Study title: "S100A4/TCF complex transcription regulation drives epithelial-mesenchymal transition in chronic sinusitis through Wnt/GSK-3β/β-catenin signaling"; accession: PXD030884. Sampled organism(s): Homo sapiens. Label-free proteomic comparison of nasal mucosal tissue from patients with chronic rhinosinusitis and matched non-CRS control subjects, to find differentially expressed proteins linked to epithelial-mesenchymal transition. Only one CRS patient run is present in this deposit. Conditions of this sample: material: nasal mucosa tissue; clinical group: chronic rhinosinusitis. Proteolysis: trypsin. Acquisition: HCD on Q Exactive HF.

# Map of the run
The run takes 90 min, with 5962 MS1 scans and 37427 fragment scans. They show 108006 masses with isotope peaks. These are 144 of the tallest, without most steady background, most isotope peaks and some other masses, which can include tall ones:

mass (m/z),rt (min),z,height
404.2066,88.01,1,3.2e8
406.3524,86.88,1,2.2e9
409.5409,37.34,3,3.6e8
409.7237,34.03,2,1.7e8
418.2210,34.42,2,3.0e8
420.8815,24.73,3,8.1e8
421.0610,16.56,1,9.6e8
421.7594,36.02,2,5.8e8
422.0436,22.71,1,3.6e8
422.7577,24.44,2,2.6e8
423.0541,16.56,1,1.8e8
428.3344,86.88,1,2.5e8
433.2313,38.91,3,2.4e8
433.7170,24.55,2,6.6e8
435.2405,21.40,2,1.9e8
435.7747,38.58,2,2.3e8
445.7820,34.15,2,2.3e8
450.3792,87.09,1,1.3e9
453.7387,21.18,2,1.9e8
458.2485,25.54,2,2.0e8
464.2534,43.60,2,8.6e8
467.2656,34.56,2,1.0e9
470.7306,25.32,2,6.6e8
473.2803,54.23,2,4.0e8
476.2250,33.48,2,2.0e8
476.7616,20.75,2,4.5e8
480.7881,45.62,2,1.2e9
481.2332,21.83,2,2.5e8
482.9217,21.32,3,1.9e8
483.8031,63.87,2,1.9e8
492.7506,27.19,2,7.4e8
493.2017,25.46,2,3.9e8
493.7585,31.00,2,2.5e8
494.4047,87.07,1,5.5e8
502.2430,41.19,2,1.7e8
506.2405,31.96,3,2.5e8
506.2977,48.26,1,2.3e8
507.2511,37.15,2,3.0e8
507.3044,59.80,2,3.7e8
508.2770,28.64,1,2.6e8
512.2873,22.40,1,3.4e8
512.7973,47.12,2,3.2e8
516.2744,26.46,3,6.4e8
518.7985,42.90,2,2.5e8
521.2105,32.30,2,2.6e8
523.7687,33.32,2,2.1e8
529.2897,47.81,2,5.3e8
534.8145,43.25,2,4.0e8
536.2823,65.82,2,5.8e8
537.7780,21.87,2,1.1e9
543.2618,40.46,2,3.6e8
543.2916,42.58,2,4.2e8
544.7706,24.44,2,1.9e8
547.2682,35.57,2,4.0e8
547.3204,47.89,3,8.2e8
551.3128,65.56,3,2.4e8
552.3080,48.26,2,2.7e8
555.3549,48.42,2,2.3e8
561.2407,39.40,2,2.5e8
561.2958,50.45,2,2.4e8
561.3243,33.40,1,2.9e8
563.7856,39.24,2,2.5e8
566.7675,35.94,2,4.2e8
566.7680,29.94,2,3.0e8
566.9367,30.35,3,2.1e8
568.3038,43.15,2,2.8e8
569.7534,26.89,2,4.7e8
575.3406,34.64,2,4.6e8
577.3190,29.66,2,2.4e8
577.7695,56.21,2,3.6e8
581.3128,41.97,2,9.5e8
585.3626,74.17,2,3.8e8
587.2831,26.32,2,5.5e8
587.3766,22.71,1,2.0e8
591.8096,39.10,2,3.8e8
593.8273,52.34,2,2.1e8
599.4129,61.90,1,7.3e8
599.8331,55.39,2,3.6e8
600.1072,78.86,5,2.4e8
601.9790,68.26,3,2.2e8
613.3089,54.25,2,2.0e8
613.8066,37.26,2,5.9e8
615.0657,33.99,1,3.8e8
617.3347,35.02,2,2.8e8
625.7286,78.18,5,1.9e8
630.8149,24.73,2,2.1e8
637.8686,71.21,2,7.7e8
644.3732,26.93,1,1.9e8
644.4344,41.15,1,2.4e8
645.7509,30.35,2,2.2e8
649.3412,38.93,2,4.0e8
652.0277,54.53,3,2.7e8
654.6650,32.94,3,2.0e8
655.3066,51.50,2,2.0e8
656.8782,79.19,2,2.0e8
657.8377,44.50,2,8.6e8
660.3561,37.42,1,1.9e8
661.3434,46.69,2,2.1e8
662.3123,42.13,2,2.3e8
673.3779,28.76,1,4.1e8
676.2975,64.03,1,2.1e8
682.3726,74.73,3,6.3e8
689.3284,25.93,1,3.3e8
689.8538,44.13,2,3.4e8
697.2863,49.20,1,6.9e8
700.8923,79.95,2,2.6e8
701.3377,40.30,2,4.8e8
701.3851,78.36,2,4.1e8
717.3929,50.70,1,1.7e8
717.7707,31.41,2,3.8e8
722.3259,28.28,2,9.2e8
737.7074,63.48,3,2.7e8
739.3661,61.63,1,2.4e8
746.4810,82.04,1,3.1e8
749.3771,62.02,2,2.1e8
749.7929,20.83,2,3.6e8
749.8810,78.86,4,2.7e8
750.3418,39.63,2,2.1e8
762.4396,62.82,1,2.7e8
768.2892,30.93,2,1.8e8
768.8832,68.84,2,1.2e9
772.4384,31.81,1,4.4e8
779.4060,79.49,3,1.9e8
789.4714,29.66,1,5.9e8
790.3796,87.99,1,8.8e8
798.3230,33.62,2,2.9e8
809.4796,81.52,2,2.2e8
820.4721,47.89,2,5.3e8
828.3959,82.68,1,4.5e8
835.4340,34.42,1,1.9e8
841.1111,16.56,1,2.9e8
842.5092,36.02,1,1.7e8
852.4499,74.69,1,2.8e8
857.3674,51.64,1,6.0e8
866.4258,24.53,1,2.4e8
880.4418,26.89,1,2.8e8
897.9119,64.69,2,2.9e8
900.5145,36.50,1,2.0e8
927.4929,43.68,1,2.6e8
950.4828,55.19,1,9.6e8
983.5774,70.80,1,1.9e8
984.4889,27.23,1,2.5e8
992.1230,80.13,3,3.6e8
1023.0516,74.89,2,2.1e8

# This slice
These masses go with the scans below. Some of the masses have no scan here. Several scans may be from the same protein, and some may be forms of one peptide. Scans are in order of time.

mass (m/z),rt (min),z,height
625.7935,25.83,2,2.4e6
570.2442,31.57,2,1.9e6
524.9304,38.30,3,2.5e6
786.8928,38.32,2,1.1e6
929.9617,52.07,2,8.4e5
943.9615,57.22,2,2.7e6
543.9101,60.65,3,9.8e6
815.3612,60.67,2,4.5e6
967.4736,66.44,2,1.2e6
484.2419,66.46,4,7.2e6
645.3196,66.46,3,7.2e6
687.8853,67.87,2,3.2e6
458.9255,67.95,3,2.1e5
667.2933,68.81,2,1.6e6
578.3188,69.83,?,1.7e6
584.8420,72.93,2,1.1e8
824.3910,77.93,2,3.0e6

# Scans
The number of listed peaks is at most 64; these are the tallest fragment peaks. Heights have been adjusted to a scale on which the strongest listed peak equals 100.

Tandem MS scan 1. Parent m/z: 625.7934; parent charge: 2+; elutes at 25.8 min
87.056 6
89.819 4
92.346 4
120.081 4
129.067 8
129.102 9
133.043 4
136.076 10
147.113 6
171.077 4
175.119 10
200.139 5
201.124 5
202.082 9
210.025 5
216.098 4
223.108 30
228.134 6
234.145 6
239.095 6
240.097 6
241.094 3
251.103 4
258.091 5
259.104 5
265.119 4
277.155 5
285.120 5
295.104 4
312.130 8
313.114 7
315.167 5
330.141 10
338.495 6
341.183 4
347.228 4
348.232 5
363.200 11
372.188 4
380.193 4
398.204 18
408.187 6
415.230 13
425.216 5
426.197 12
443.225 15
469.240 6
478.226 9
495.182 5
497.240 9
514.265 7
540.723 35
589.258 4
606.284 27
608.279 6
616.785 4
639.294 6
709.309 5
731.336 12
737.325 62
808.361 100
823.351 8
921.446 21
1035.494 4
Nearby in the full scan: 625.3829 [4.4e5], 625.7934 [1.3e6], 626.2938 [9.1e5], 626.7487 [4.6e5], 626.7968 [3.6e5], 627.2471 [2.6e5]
Fragment annotation:
175.119 → y1 +R
363.200 → y3 +TS
478.226 → y4 +D
606.284 → y5 +Q
737.325 → y6 +M
808.361 → y7 +A
921.446 → y8 +L
1035.494 → y9 +N
129.067 → b2 +AG
216.098 → b3 +S
330.141 → b4 +N
443.225 → b5 +L
514.265 → b6 +A
589.258 → y5-NH3
312.130 → b4-H2O
313.114 → b4-NH3
425.216 → b5-H2O
426.197 → b5-NH3
497.240 → b6-NH3
415.230 → a5
616.785 → parent-H2O++
200.139 → internal NL-CO
202.082 → internal SN
228.134 → internal NL
241.094 → internal GSN-H2O
259.104 → internal GSN
315.167 → internal SNL
372.188 → internal GSNL
87.056 → imm(N)
Possible sequences:
1) AGSNLAMQDTSR (confidence 99%)
Source protein: Probable carboxypeptidase X1 (CPXM1, Q96SM3)

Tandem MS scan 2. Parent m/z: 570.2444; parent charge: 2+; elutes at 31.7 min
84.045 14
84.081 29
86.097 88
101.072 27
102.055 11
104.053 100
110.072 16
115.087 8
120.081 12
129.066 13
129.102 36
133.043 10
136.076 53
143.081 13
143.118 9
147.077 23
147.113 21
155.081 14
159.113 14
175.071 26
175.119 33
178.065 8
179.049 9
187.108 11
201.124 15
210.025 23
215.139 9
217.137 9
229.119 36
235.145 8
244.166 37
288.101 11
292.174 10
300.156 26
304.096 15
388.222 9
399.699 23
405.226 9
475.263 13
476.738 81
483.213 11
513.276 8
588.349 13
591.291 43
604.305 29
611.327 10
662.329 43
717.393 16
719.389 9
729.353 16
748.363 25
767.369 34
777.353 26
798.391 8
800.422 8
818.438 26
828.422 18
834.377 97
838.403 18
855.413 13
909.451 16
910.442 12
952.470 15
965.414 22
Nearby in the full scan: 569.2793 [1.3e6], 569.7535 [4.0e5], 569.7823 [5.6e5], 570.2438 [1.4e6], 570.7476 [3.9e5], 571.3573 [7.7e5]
Fragment annotation:
175.119 → y1 +R
405.226 → y3 +MV
591.291 → y5 +GE
662.329 → y6 +A
777.353 → y7 +D
834.377 → y8 +G
965.414 → y9 +M
483.213 → y9++
175.071 → b2 +SS
288.101 → b3-H2O
147.077 → a2
304.096 → internal MGD
84.045 → imm(E-H2O)
102.055 → imm(E)
104.053 → imm(M)
Possible sequences:
1) SSMGDAGEMVR (confidence 99%)
Source protein: Talin-1 (TLN1, Q9Y490) (or a close relative)

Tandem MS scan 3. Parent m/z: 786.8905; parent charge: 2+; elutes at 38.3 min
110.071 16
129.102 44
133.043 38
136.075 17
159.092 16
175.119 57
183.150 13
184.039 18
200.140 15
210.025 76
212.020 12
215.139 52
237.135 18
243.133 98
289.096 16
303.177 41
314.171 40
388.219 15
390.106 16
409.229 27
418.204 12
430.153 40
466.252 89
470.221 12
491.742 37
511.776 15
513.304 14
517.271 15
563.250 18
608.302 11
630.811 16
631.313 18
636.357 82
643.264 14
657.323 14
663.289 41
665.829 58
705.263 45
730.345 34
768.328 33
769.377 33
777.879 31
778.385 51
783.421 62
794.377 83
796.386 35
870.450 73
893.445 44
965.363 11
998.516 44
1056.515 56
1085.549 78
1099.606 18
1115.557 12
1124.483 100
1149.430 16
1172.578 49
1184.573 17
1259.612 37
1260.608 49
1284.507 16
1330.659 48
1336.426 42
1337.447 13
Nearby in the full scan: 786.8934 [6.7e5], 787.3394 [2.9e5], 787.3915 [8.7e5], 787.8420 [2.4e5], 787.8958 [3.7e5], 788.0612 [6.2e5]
Fragment annotation:
175.119 → y1 +R
409.229 → y3 +PH
466.252 → y4 +G
636.357 → y6 +GL
783.421 → y7 +F
870.450 → y8 +S
998.516 → y9 +Q
1085.549 → y10 +S
1172.578 → y11 +S
1259.612 → y12 +S
1330.659 → y13 +A
665.829 → y13++
730.345 → y14++ +E
243.133 → b2 +LE
314.171 → b3 +A
470.221 → b5-H2O
215.139 → a2
777.879 → parent-H2O++
778.385 → parent-NH3++
110.071 → imm(H)
1260.608 → y12 isotope
Possible sequences:
1) LEASSSQSFGLGPHR (confidence 99%)
Source protein: Probable carboxypeptidase X1 (CPXM1, Q96SM3)

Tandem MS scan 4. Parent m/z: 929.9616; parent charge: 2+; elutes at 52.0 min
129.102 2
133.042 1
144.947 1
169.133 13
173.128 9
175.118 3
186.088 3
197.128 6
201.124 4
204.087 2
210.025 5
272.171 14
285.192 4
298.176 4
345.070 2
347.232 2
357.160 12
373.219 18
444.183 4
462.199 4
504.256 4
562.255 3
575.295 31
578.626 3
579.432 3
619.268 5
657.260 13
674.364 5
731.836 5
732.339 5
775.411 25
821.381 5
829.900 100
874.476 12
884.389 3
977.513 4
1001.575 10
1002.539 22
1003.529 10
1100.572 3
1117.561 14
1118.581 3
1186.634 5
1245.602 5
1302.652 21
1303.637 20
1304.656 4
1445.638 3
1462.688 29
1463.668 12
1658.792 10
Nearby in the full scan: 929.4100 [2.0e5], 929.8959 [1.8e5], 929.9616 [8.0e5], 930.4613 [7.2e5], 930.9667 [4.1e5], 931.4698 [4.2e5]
Fragment annotation:
175.118 → y1 +R
272.171 → y2 +P
373.219 → y3 +T
504.256 → y4 +M
575.295 → y5 +A
674.364 → y6 +V
775.411 → y7 +T
874.476 → y8 +V
1002.539 → y9 +Q
1117.561 → y10 +D
1245.602 → y11 +Q
1302.652 → y12 +G
1462.688 → y13 +C[+57.0215]
731.836 → y13++
1658.792 → y15 +PV
829.900 → y15++
201.124 → b2 +SI
298.176 → b3 +P
1445.638 → y13-NH3
821.381 → y15-NH3++
173.128 → a2
169.133 → internal PV-CO
186.088 → internal GQ
197.128 → internal PV
357.160 → internal PVC[+57.0215]
657.260 → internal PVC[+57.0215]GQD
133.042 → imm(C(cam))
732.339 → y13++ isotope
Possible sequences:
1) SIPVC[+57.0215]GQDQVTVAMTPR (confidence 99%)
Source protein: Prothrombin (F2, P00734)

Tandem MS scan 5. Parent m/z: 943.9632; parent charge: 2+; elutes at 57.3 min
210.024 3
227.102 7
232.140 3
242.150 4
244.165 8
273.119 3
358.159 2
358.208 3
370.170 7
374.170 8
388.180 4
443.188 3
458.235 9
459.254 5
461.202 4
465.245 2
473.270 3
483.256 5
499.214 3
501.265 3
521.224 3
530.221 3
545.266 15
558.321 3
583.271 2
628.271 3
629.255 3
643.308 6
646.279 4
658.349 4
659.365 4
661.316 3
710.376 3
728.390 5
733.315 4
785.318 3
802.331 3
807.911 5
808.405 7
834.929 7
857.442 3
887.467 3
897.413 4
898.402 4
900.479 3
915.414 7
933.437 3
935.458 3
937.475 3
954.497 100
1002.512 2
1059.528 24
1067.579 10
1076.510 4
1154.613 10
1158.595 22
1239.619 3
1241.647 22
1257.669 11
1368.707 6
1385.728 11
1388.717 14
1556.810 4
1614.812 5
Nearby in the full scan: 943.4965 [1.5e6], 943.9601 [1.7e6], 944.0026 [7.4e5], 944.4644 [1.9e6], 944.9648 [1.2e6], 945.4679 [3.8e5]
Fragment annotation:
232.140 → y2 +GR
458.235 → y4 +PE
545.266 → y5 +S
658.349 → y6 +I
857.442 → y8 +AQ
954.497 → y9 +P
1067.579 → y10 +I
1154.613 → y11 +S
1241.647 → y12 +S
1388.717 → y13 +F
1614.812 → y15 +PE
807.911 → y15++
273.119 → b3 +ASN
370.170 → b4 +P
499.214 → b5 +E
646.279 → b6 +F
733.315 → b7 +S
933.437 → b9 +SI
937.475 → y9-NH3
628.271 → b6-H2O
629.255 → b6-NH3
802.331 → b8-H2O
915.414 → b9-H2O
935.458 → parent-NH3++
227.102 → internal PE
242.150 → internal QI
374.170 → internal PEF
461.202 → internal PEFS
661.316 → internal PEFSSI
808.405 → y15++ isotope
Possible sequences:
1) ASNPEFSSIPAQISPEGR (confidence 99%)
Source protein: Talin-1 (TLN1, Q9Y490)

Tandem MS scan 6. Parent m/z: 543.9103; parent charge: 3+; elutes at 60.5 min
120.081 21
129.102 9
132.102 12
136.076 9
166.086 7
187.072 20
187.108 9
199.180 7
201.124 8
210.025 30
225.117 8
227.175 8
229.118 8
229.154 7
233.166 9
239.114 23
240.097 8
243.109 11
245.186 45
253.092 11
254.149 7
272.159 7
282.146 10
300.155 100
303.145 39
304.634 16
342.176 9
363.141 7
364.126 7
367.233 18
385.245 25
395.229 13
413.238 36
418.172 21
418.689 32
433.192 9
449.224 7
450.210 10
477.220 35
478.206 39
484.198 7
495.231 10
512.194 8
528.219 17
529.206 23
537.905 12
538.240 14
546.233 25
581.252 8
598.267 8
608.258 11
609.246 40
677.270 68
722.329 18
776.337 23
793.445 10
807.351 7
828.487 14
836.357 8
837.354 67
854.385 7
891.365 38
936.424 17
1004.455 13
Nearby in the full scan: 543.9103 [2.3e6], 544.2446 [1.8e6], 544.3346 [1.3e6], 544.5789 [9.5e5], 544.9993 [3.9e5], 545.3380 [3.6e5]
Fragment annotation:
166.086 → y1 +F
303.145 → y2 +H
418.172 → y3 +D
546.233 → y4 +Q
677.270 → y5 +M
776.337 → y6 +V
891.365 → y7 +D
1004.455 → y8 +L
495.231 → b4
854.385 → b7 +MLD
528.219 → y4-H2O
529.206 → y4-NH3
239.114 → b2-H2O
240.097 → b2-NH3
478.206 → b4-NH3
608.258 → b5-H2O
609.246 → b5-NH3
304.634 → b5-H2O++
722.329 → b6-NH3
837.354 → b7-NH3
418.689 → b7-H2O++
936.424 → b8-NH3
598.267 → b10-NH3++
537.905 → parent-H2O+++
538.240 → parent-NH3+++
201.124 → internal LD-CO
229.118 → internal LD
253.092 → internal DH
512.194 → internal MQDH
120.081 → imm(F)
Possible sequences:
1) QQTHMLDVMQDHF (confidence 99%)
Source protein: Clusterin (CLU, P10909)

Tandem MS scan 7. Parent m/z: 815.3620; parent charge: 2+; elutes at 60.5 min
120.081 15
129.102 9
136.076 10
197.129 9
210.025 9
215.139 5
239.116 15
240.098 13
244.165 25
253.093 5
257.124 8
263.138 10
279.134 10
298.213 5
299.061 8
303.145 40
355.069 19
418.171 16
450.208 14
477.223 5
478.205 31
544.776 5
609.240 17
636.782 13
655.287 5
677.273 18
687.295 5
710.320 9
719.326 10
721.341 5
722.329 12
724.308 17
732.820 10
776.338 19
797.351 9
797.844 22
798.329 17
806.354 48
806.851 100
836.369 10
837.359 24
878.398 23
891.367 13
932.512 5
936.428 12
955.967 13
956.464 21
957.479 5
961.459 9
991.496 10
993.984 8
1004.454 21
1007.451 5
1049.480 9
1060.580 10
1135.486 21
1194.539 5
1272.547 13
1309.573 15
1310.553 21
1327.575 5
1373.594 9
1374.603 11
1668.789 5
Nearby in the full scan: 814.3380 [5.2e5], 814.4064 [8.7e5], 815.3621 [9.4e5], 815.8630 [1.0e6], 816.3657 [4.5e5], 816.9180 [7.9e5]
The same neutral mass as scan 6, in a different charge state and at about the same time. Shared peaks include that scan's y2, y3, y5, y6, y7 and y8.
Fragment annotation:
303.145 → y2 +HF
418.171 → y3 +D
677.273 → y5 +MQ
776.338 → y6 +V
891.367 → y7 +D
1004.454 → y8 +L
1135.486 → y9 +M
1272.547 → y10 +H
636.782 → y10++
1373.594 → y11 +T
687.295 → y11++
257.124 → b2 +QQ
477.223 → b8++
1327.575 → b11 +MQD
732.820 → b12++ +H
239.116 → b2-H2O
240.098 → b2-NH3
478.205 → b4-NH3
609.240 → b5-NH3
721.341 → b6-H2O
722.329 → b6-NH3
836.369 → b7-H2O
837.359 → b7-NH3
936.428 → b8-NH3
1194.539 → b10-H2O
1309.573 → b11-H2O
1310.553 → b11-NH3
655.287 → b11-H2O++
724.308 → b12-NH3++
806.354 → parent-H2O++
806.851 → parent-NH3++
253.093 → internal DH
120.081 → imm(F)
1374.603 → y11 isotope
Possible sequences:
1) QQTHMLDVMQDHF (confidence 99%)
Source protein: Clusterin (CLU, P10909)

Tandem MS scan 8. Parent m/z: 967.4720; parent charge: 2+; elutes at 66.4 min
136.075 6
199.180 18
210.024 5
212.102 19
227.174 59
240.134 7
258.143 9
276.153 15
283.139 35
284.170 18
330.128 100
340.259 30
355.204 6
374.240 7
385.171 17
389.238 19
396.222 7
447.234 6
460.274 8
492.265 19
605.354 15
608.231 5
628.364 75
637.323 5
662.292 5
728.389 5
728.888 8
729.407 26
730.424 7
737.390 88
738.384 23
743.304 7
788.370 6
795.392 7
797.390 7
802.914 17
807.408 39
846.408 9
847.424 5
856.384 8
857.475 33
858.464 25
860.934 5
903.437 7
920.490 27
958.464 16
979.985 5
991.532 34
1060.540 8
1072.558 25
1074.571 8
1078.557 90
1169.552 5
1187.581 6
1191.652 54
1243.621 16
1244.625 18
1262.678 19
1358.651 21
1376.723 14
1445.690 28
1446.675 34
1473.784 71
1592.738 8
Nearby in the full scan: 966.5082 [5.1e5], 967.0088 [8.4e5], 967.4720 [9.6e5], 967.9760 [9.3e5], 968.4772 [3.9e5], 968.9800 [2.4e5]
Fragment annotation:
284.170 → y2 +HK
355.204 → y3 +A
492.265 → y4 +H
605.354 → y5 +L
807.408 → y7 +SD
920.490 → y8 +L
991.532 → y9 +A
1078.557 → y10 +S
1191.652 → y11 +L
1262.678 → y12 +A
1376.723 → y13 +N
1473.784 → y14 +P
737.390 → y14++
802.914 → y15++ +M
330.128 → b3 +VDD
743.304 → b7
856.384 → b8 +L
1060.540 → y10-H2O
728.389 → y14-H2O++
958.464 → parent-H2O++
212.102 → internal PN
283.139 → internal PNA
396.222 → internal PNAL
728.888 → y14-H2O++ isotope
Possible sequences:
1) VDDMPNALSALSDLHAHK (confidence 99%)
Source protein: Hemoglobin subunit alpha (HBA1, P69905) (or a close relative)

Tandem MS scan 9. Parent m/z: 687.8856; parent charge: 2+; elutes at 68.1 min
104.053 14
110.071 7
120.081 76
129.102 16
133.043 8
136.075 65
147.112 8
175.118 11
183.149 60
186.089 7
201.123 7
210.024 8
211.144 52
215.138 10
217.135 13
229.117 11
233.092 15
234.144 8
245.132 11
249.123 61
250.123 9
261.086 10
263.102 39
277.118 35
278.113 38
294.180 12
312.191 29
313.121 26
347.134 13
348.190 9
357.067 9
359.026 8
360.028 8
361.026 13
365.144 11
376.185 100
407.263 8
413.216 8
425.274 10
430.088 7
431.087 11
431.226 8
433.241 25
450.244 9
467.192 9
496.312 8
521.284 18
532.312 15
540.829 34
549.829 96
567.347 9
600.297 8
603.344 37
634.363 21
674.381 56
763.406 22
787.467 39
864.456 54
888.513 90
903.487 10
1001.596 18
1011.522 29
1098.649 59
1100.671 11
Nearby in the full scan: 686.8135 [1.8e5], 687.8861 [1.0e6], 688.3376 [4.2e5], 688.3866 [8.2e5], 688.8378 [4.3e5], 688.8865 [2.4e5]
Fragment annotation:
147.112 → y1 +K
234.144 → y2 +S
433.241 → y5 +GAA
532.312 → y6 +V
603.344 → y7 +A
674.381 → y8 +A
787.467 → y9 +L
888.513 → y10 +T
1001.596 → y11 +L
1098.649 → y12 +P
549.829 → y12++
277.118 → b2 +FE
129.102 → y1-H2O
540.829 → y12-H2O++
249.123 → a2
183.149 → internal PL-CO
211.144 → internal PL
215.138 → internal LT
294.180 → internal PLT-H2O
312.191 → internal PLT
425.274 → internal PLTL
496.312 → internal PLTLA
567.347 → internal PLTLAA
120.081 → imm(F)
Possible sequences:
1) FEPLTLAAVGAASK (confidence 99%)
Source protein: Talin-1 (TLN1, Q9Y490)

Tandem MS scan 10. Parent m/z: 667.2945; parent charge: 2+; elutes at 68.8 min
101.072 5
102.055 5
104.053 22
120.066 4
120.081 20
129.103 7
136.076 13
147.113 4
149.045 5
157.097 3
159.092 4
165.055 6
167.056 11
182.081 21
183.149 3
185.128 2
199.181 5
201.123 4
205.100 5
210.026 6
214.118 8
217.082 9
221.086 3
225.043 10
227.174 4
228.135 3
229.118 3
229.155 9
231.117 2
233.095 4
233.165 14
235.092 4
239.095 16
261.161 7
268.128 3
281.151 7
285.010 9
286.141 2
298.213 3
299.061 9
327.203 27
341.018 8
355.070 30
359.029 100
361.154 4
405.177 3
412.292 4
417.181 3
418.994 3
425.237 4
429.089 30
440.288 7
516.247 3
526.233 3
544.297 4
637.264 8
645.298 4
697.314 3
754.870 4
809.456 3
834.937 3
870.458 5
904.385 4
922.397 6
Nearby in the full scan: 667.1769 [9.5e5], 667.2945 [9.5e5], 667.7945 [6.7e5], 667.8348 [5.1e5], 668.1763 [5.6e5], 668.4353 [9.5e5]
Fragment annotation:
182.081 → y1 +Y
281.151 → y2 +V
233.095 → b2 +TM
361.154 → b3 +Q
637.264 → b5 +FE
922.397 → b8 +PST
904.385 → b8-H2O
205.100 → a2
268.128 → internal PST-H2O
286.141 → internal PST
405.177 → internal QFE
417.181 → internal PSTM
516.247 → internal PSTMV
101.072 → imm(Q)
102.055 → imm(E)
104.053 → imm(M)
120.081 → imm(F)
136.076 → imm(Y)
Possible sequences:
1) TMQFEPSTMVY (confidence 90%)
Source protein: Talin-1 (TLN1, Q9Y490)

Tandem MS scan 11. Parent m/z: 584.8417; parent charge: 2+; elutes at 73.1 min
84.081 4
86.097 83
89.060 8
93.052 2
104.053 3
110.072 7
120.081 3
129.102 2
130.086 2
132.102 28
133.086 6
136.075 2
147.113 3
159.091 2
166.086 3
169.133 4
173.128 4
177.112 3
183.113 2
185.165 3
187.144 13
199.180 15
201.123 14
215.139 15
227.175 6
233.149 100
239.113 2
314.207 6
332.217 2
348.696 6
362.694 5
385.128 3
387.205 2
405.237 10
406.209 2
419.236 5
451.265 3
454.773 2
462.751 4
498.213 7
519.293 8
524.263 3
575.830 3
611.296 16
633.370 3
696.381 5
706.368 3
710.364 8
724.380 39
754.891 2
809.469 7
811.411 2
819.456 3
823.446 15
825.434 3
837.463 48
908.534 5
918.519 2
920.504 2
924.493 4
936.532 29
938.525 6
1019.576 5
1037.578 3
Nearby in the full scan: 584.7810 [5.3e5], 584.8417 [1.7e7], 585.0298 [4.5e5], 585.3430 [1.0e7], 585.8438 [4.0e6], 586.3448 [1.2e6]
Fragment annotation:
132.102 → y1 +L
233.149 → y2 +T
332.217 → y3 +V
227.175 → b2 +LL
314.207 → b3 +S
451.265 → b4 +H
611.296 → b5 +C[+57.0215]
724.380 → b6 +L
362.694 → b6++
837.463 → b7 +L
419.236 → b7++
936.532 → b8 +V
1037.578 → b9 +T
519.293 → b9++
215.139 → y2-H2O
924.493 → y8-H2O
462.751 → y8-H2O++
706.368 → b6-H2O
819.456 → b7-H2O
918.519 → b8-H2O
1019.576 → b9-H2O
199.180 → a2
696.381 → a6
809.469 → a7
908.534 → a8
575.830 → parent-H2O++
173.128 → internal LS-CO
183.113 → internal LS-H2O
201.123 → internal LS
385.128 → internal SHC[+57.0215]
387.205 → internal C[+57.0215]LL
498.213 → internal LSHC[+57.0215]
524.263 → internal HC[+57.0215]LL
86.097 → imm(L/I)
110.072 → imm(H)
Possible sequences:
1) LLSHC[+57.0215]LLVTL (confidence 99%)
Source protein: Hemoglobin subunit alpha (HBA1, P69905) (or a close relative)

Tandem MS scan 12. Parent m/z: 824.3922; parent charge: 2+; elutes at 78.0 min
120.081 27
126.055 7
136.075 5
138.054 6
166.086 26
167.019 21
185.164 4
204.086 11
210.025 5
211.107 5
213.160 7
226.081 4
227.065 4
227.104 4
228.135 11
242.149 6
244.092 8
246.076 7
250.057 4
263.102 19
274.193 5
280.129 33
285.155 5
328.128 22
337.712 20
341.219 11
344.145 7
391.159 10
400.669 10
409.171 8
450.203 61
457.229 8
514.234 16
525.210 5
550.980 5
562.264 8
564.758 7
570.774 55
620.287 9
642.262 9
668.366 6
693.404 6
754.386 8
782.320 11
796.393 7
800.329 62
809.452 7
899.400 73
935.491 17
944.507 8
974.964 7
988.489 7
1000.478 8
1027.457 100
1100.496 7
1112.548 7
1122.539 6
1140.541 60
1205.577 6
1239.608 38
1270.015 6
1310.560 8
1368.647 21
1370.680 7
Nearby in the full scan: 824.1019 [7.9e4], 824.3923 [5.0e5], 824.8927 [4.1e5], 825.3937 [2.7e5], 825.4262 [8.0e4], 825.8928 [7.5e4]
Fragment annotation:
166.086 → y1 +F
280.129 → y2 +N
409.171 → y3 +E
642.262 → b5
800.329 → b7 +SA
400.669 → b7++
899.400 → b8 +V
450.203 → b8++
1027.457 → b9 +Q
514.234 → b9++
1140.541 → b10 +L
570.774 → b10++
1239.608 → b11 +V
1368.647 → b12 +E
263.102 → y2-NH3
391.159 → y3-H2O
782.320 → b7-H2O
1122.539 → b10-H2O
562.264 → b10-NH3++
1112.548 → a10
185.164 → internal LV-CO
213.160 → internal LV
228.135 → internal VQ
242.149 → internal QL
244.092 → internal QD
341.219 → internal VQL
120.081 → imm(F)
Possible sequences:
1) HQDFNSAVQLVENF (confidence 99%)
Source protein: Prothrombin (F2, P00734)

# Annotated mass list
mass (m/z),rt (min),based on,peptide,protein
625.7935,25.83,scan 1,AGSNLAMQDTSR,CPXM1
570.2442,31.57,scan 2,SSMGDAGEMVR,TLN1 (or a close relative)
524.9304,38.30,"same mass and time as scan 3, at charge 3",LEASSSQSFGLGPHR,CPXM1
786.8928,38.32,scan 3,LEASSSQSFGLGPHR,CPXM1
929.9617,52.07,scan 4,SIPVC[+57.0215]GQDQVTVAMTPR,F2
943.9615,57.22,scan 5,ASNPEFSSIPAQISPEGR,TLN1
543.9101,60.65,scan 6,QQTHMLDVMQDHF,CLU
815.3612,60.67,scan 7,QQTHMLDVMQDHF,CLU
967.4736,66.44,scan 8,VDDMPNALSALSDLHAHK,HBA1 (or a close relative)
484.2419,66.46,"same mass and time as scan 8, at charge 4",VDDMPNALSALSDLHAHK,HBA1 (or a close relative)
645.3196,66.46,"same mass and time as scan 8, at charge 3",VDDMPNALSALSDLHAHK,HBA1 (or a close relative)
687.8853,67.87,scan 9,FEPLTLAAVGAASK,TLN1
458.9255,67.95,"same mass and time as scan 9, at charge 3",FEPLTLAAVGAASK,TLN1
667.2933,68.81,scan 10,TMQFEPSTMVY,TLN1
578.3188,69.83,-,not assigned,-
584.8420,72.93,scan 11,LLSHC[+57.0215]LLVTL,HBA1 (or a close relative)
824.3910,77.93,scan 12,HQDFNSAVQLVENF,F2

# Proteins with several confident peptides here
- Scans 1 and 3: 2 peptides of Probable carboxypeptidase X1 (CPXM1, Q96SM3). These scans cover residues 130-144 and 537-548 of its 734 residues.
- Scans 2, 5, 9 and 10: 4 peptides of Talin-1 (TLN1, Q9Y490). These scans cover residues 16-26, 814-824, 1576-1593 and 1738-1751 of its 2541 residues. 1 of the peptides could also come from a close relative.
- Scans 4 and 12: 2 peptides of Prothrombin (F2, P00734). These scans cover residues 182-198 and 248-261 of its 622 residues.
- Scans 8 and 11: 2 peptides of Hemoglobin subunit alpha (HBA1, P69905). These scans cover residues 74-91 and 101-110 of its 142 residues. 1 of the peptides could also come from a close relative.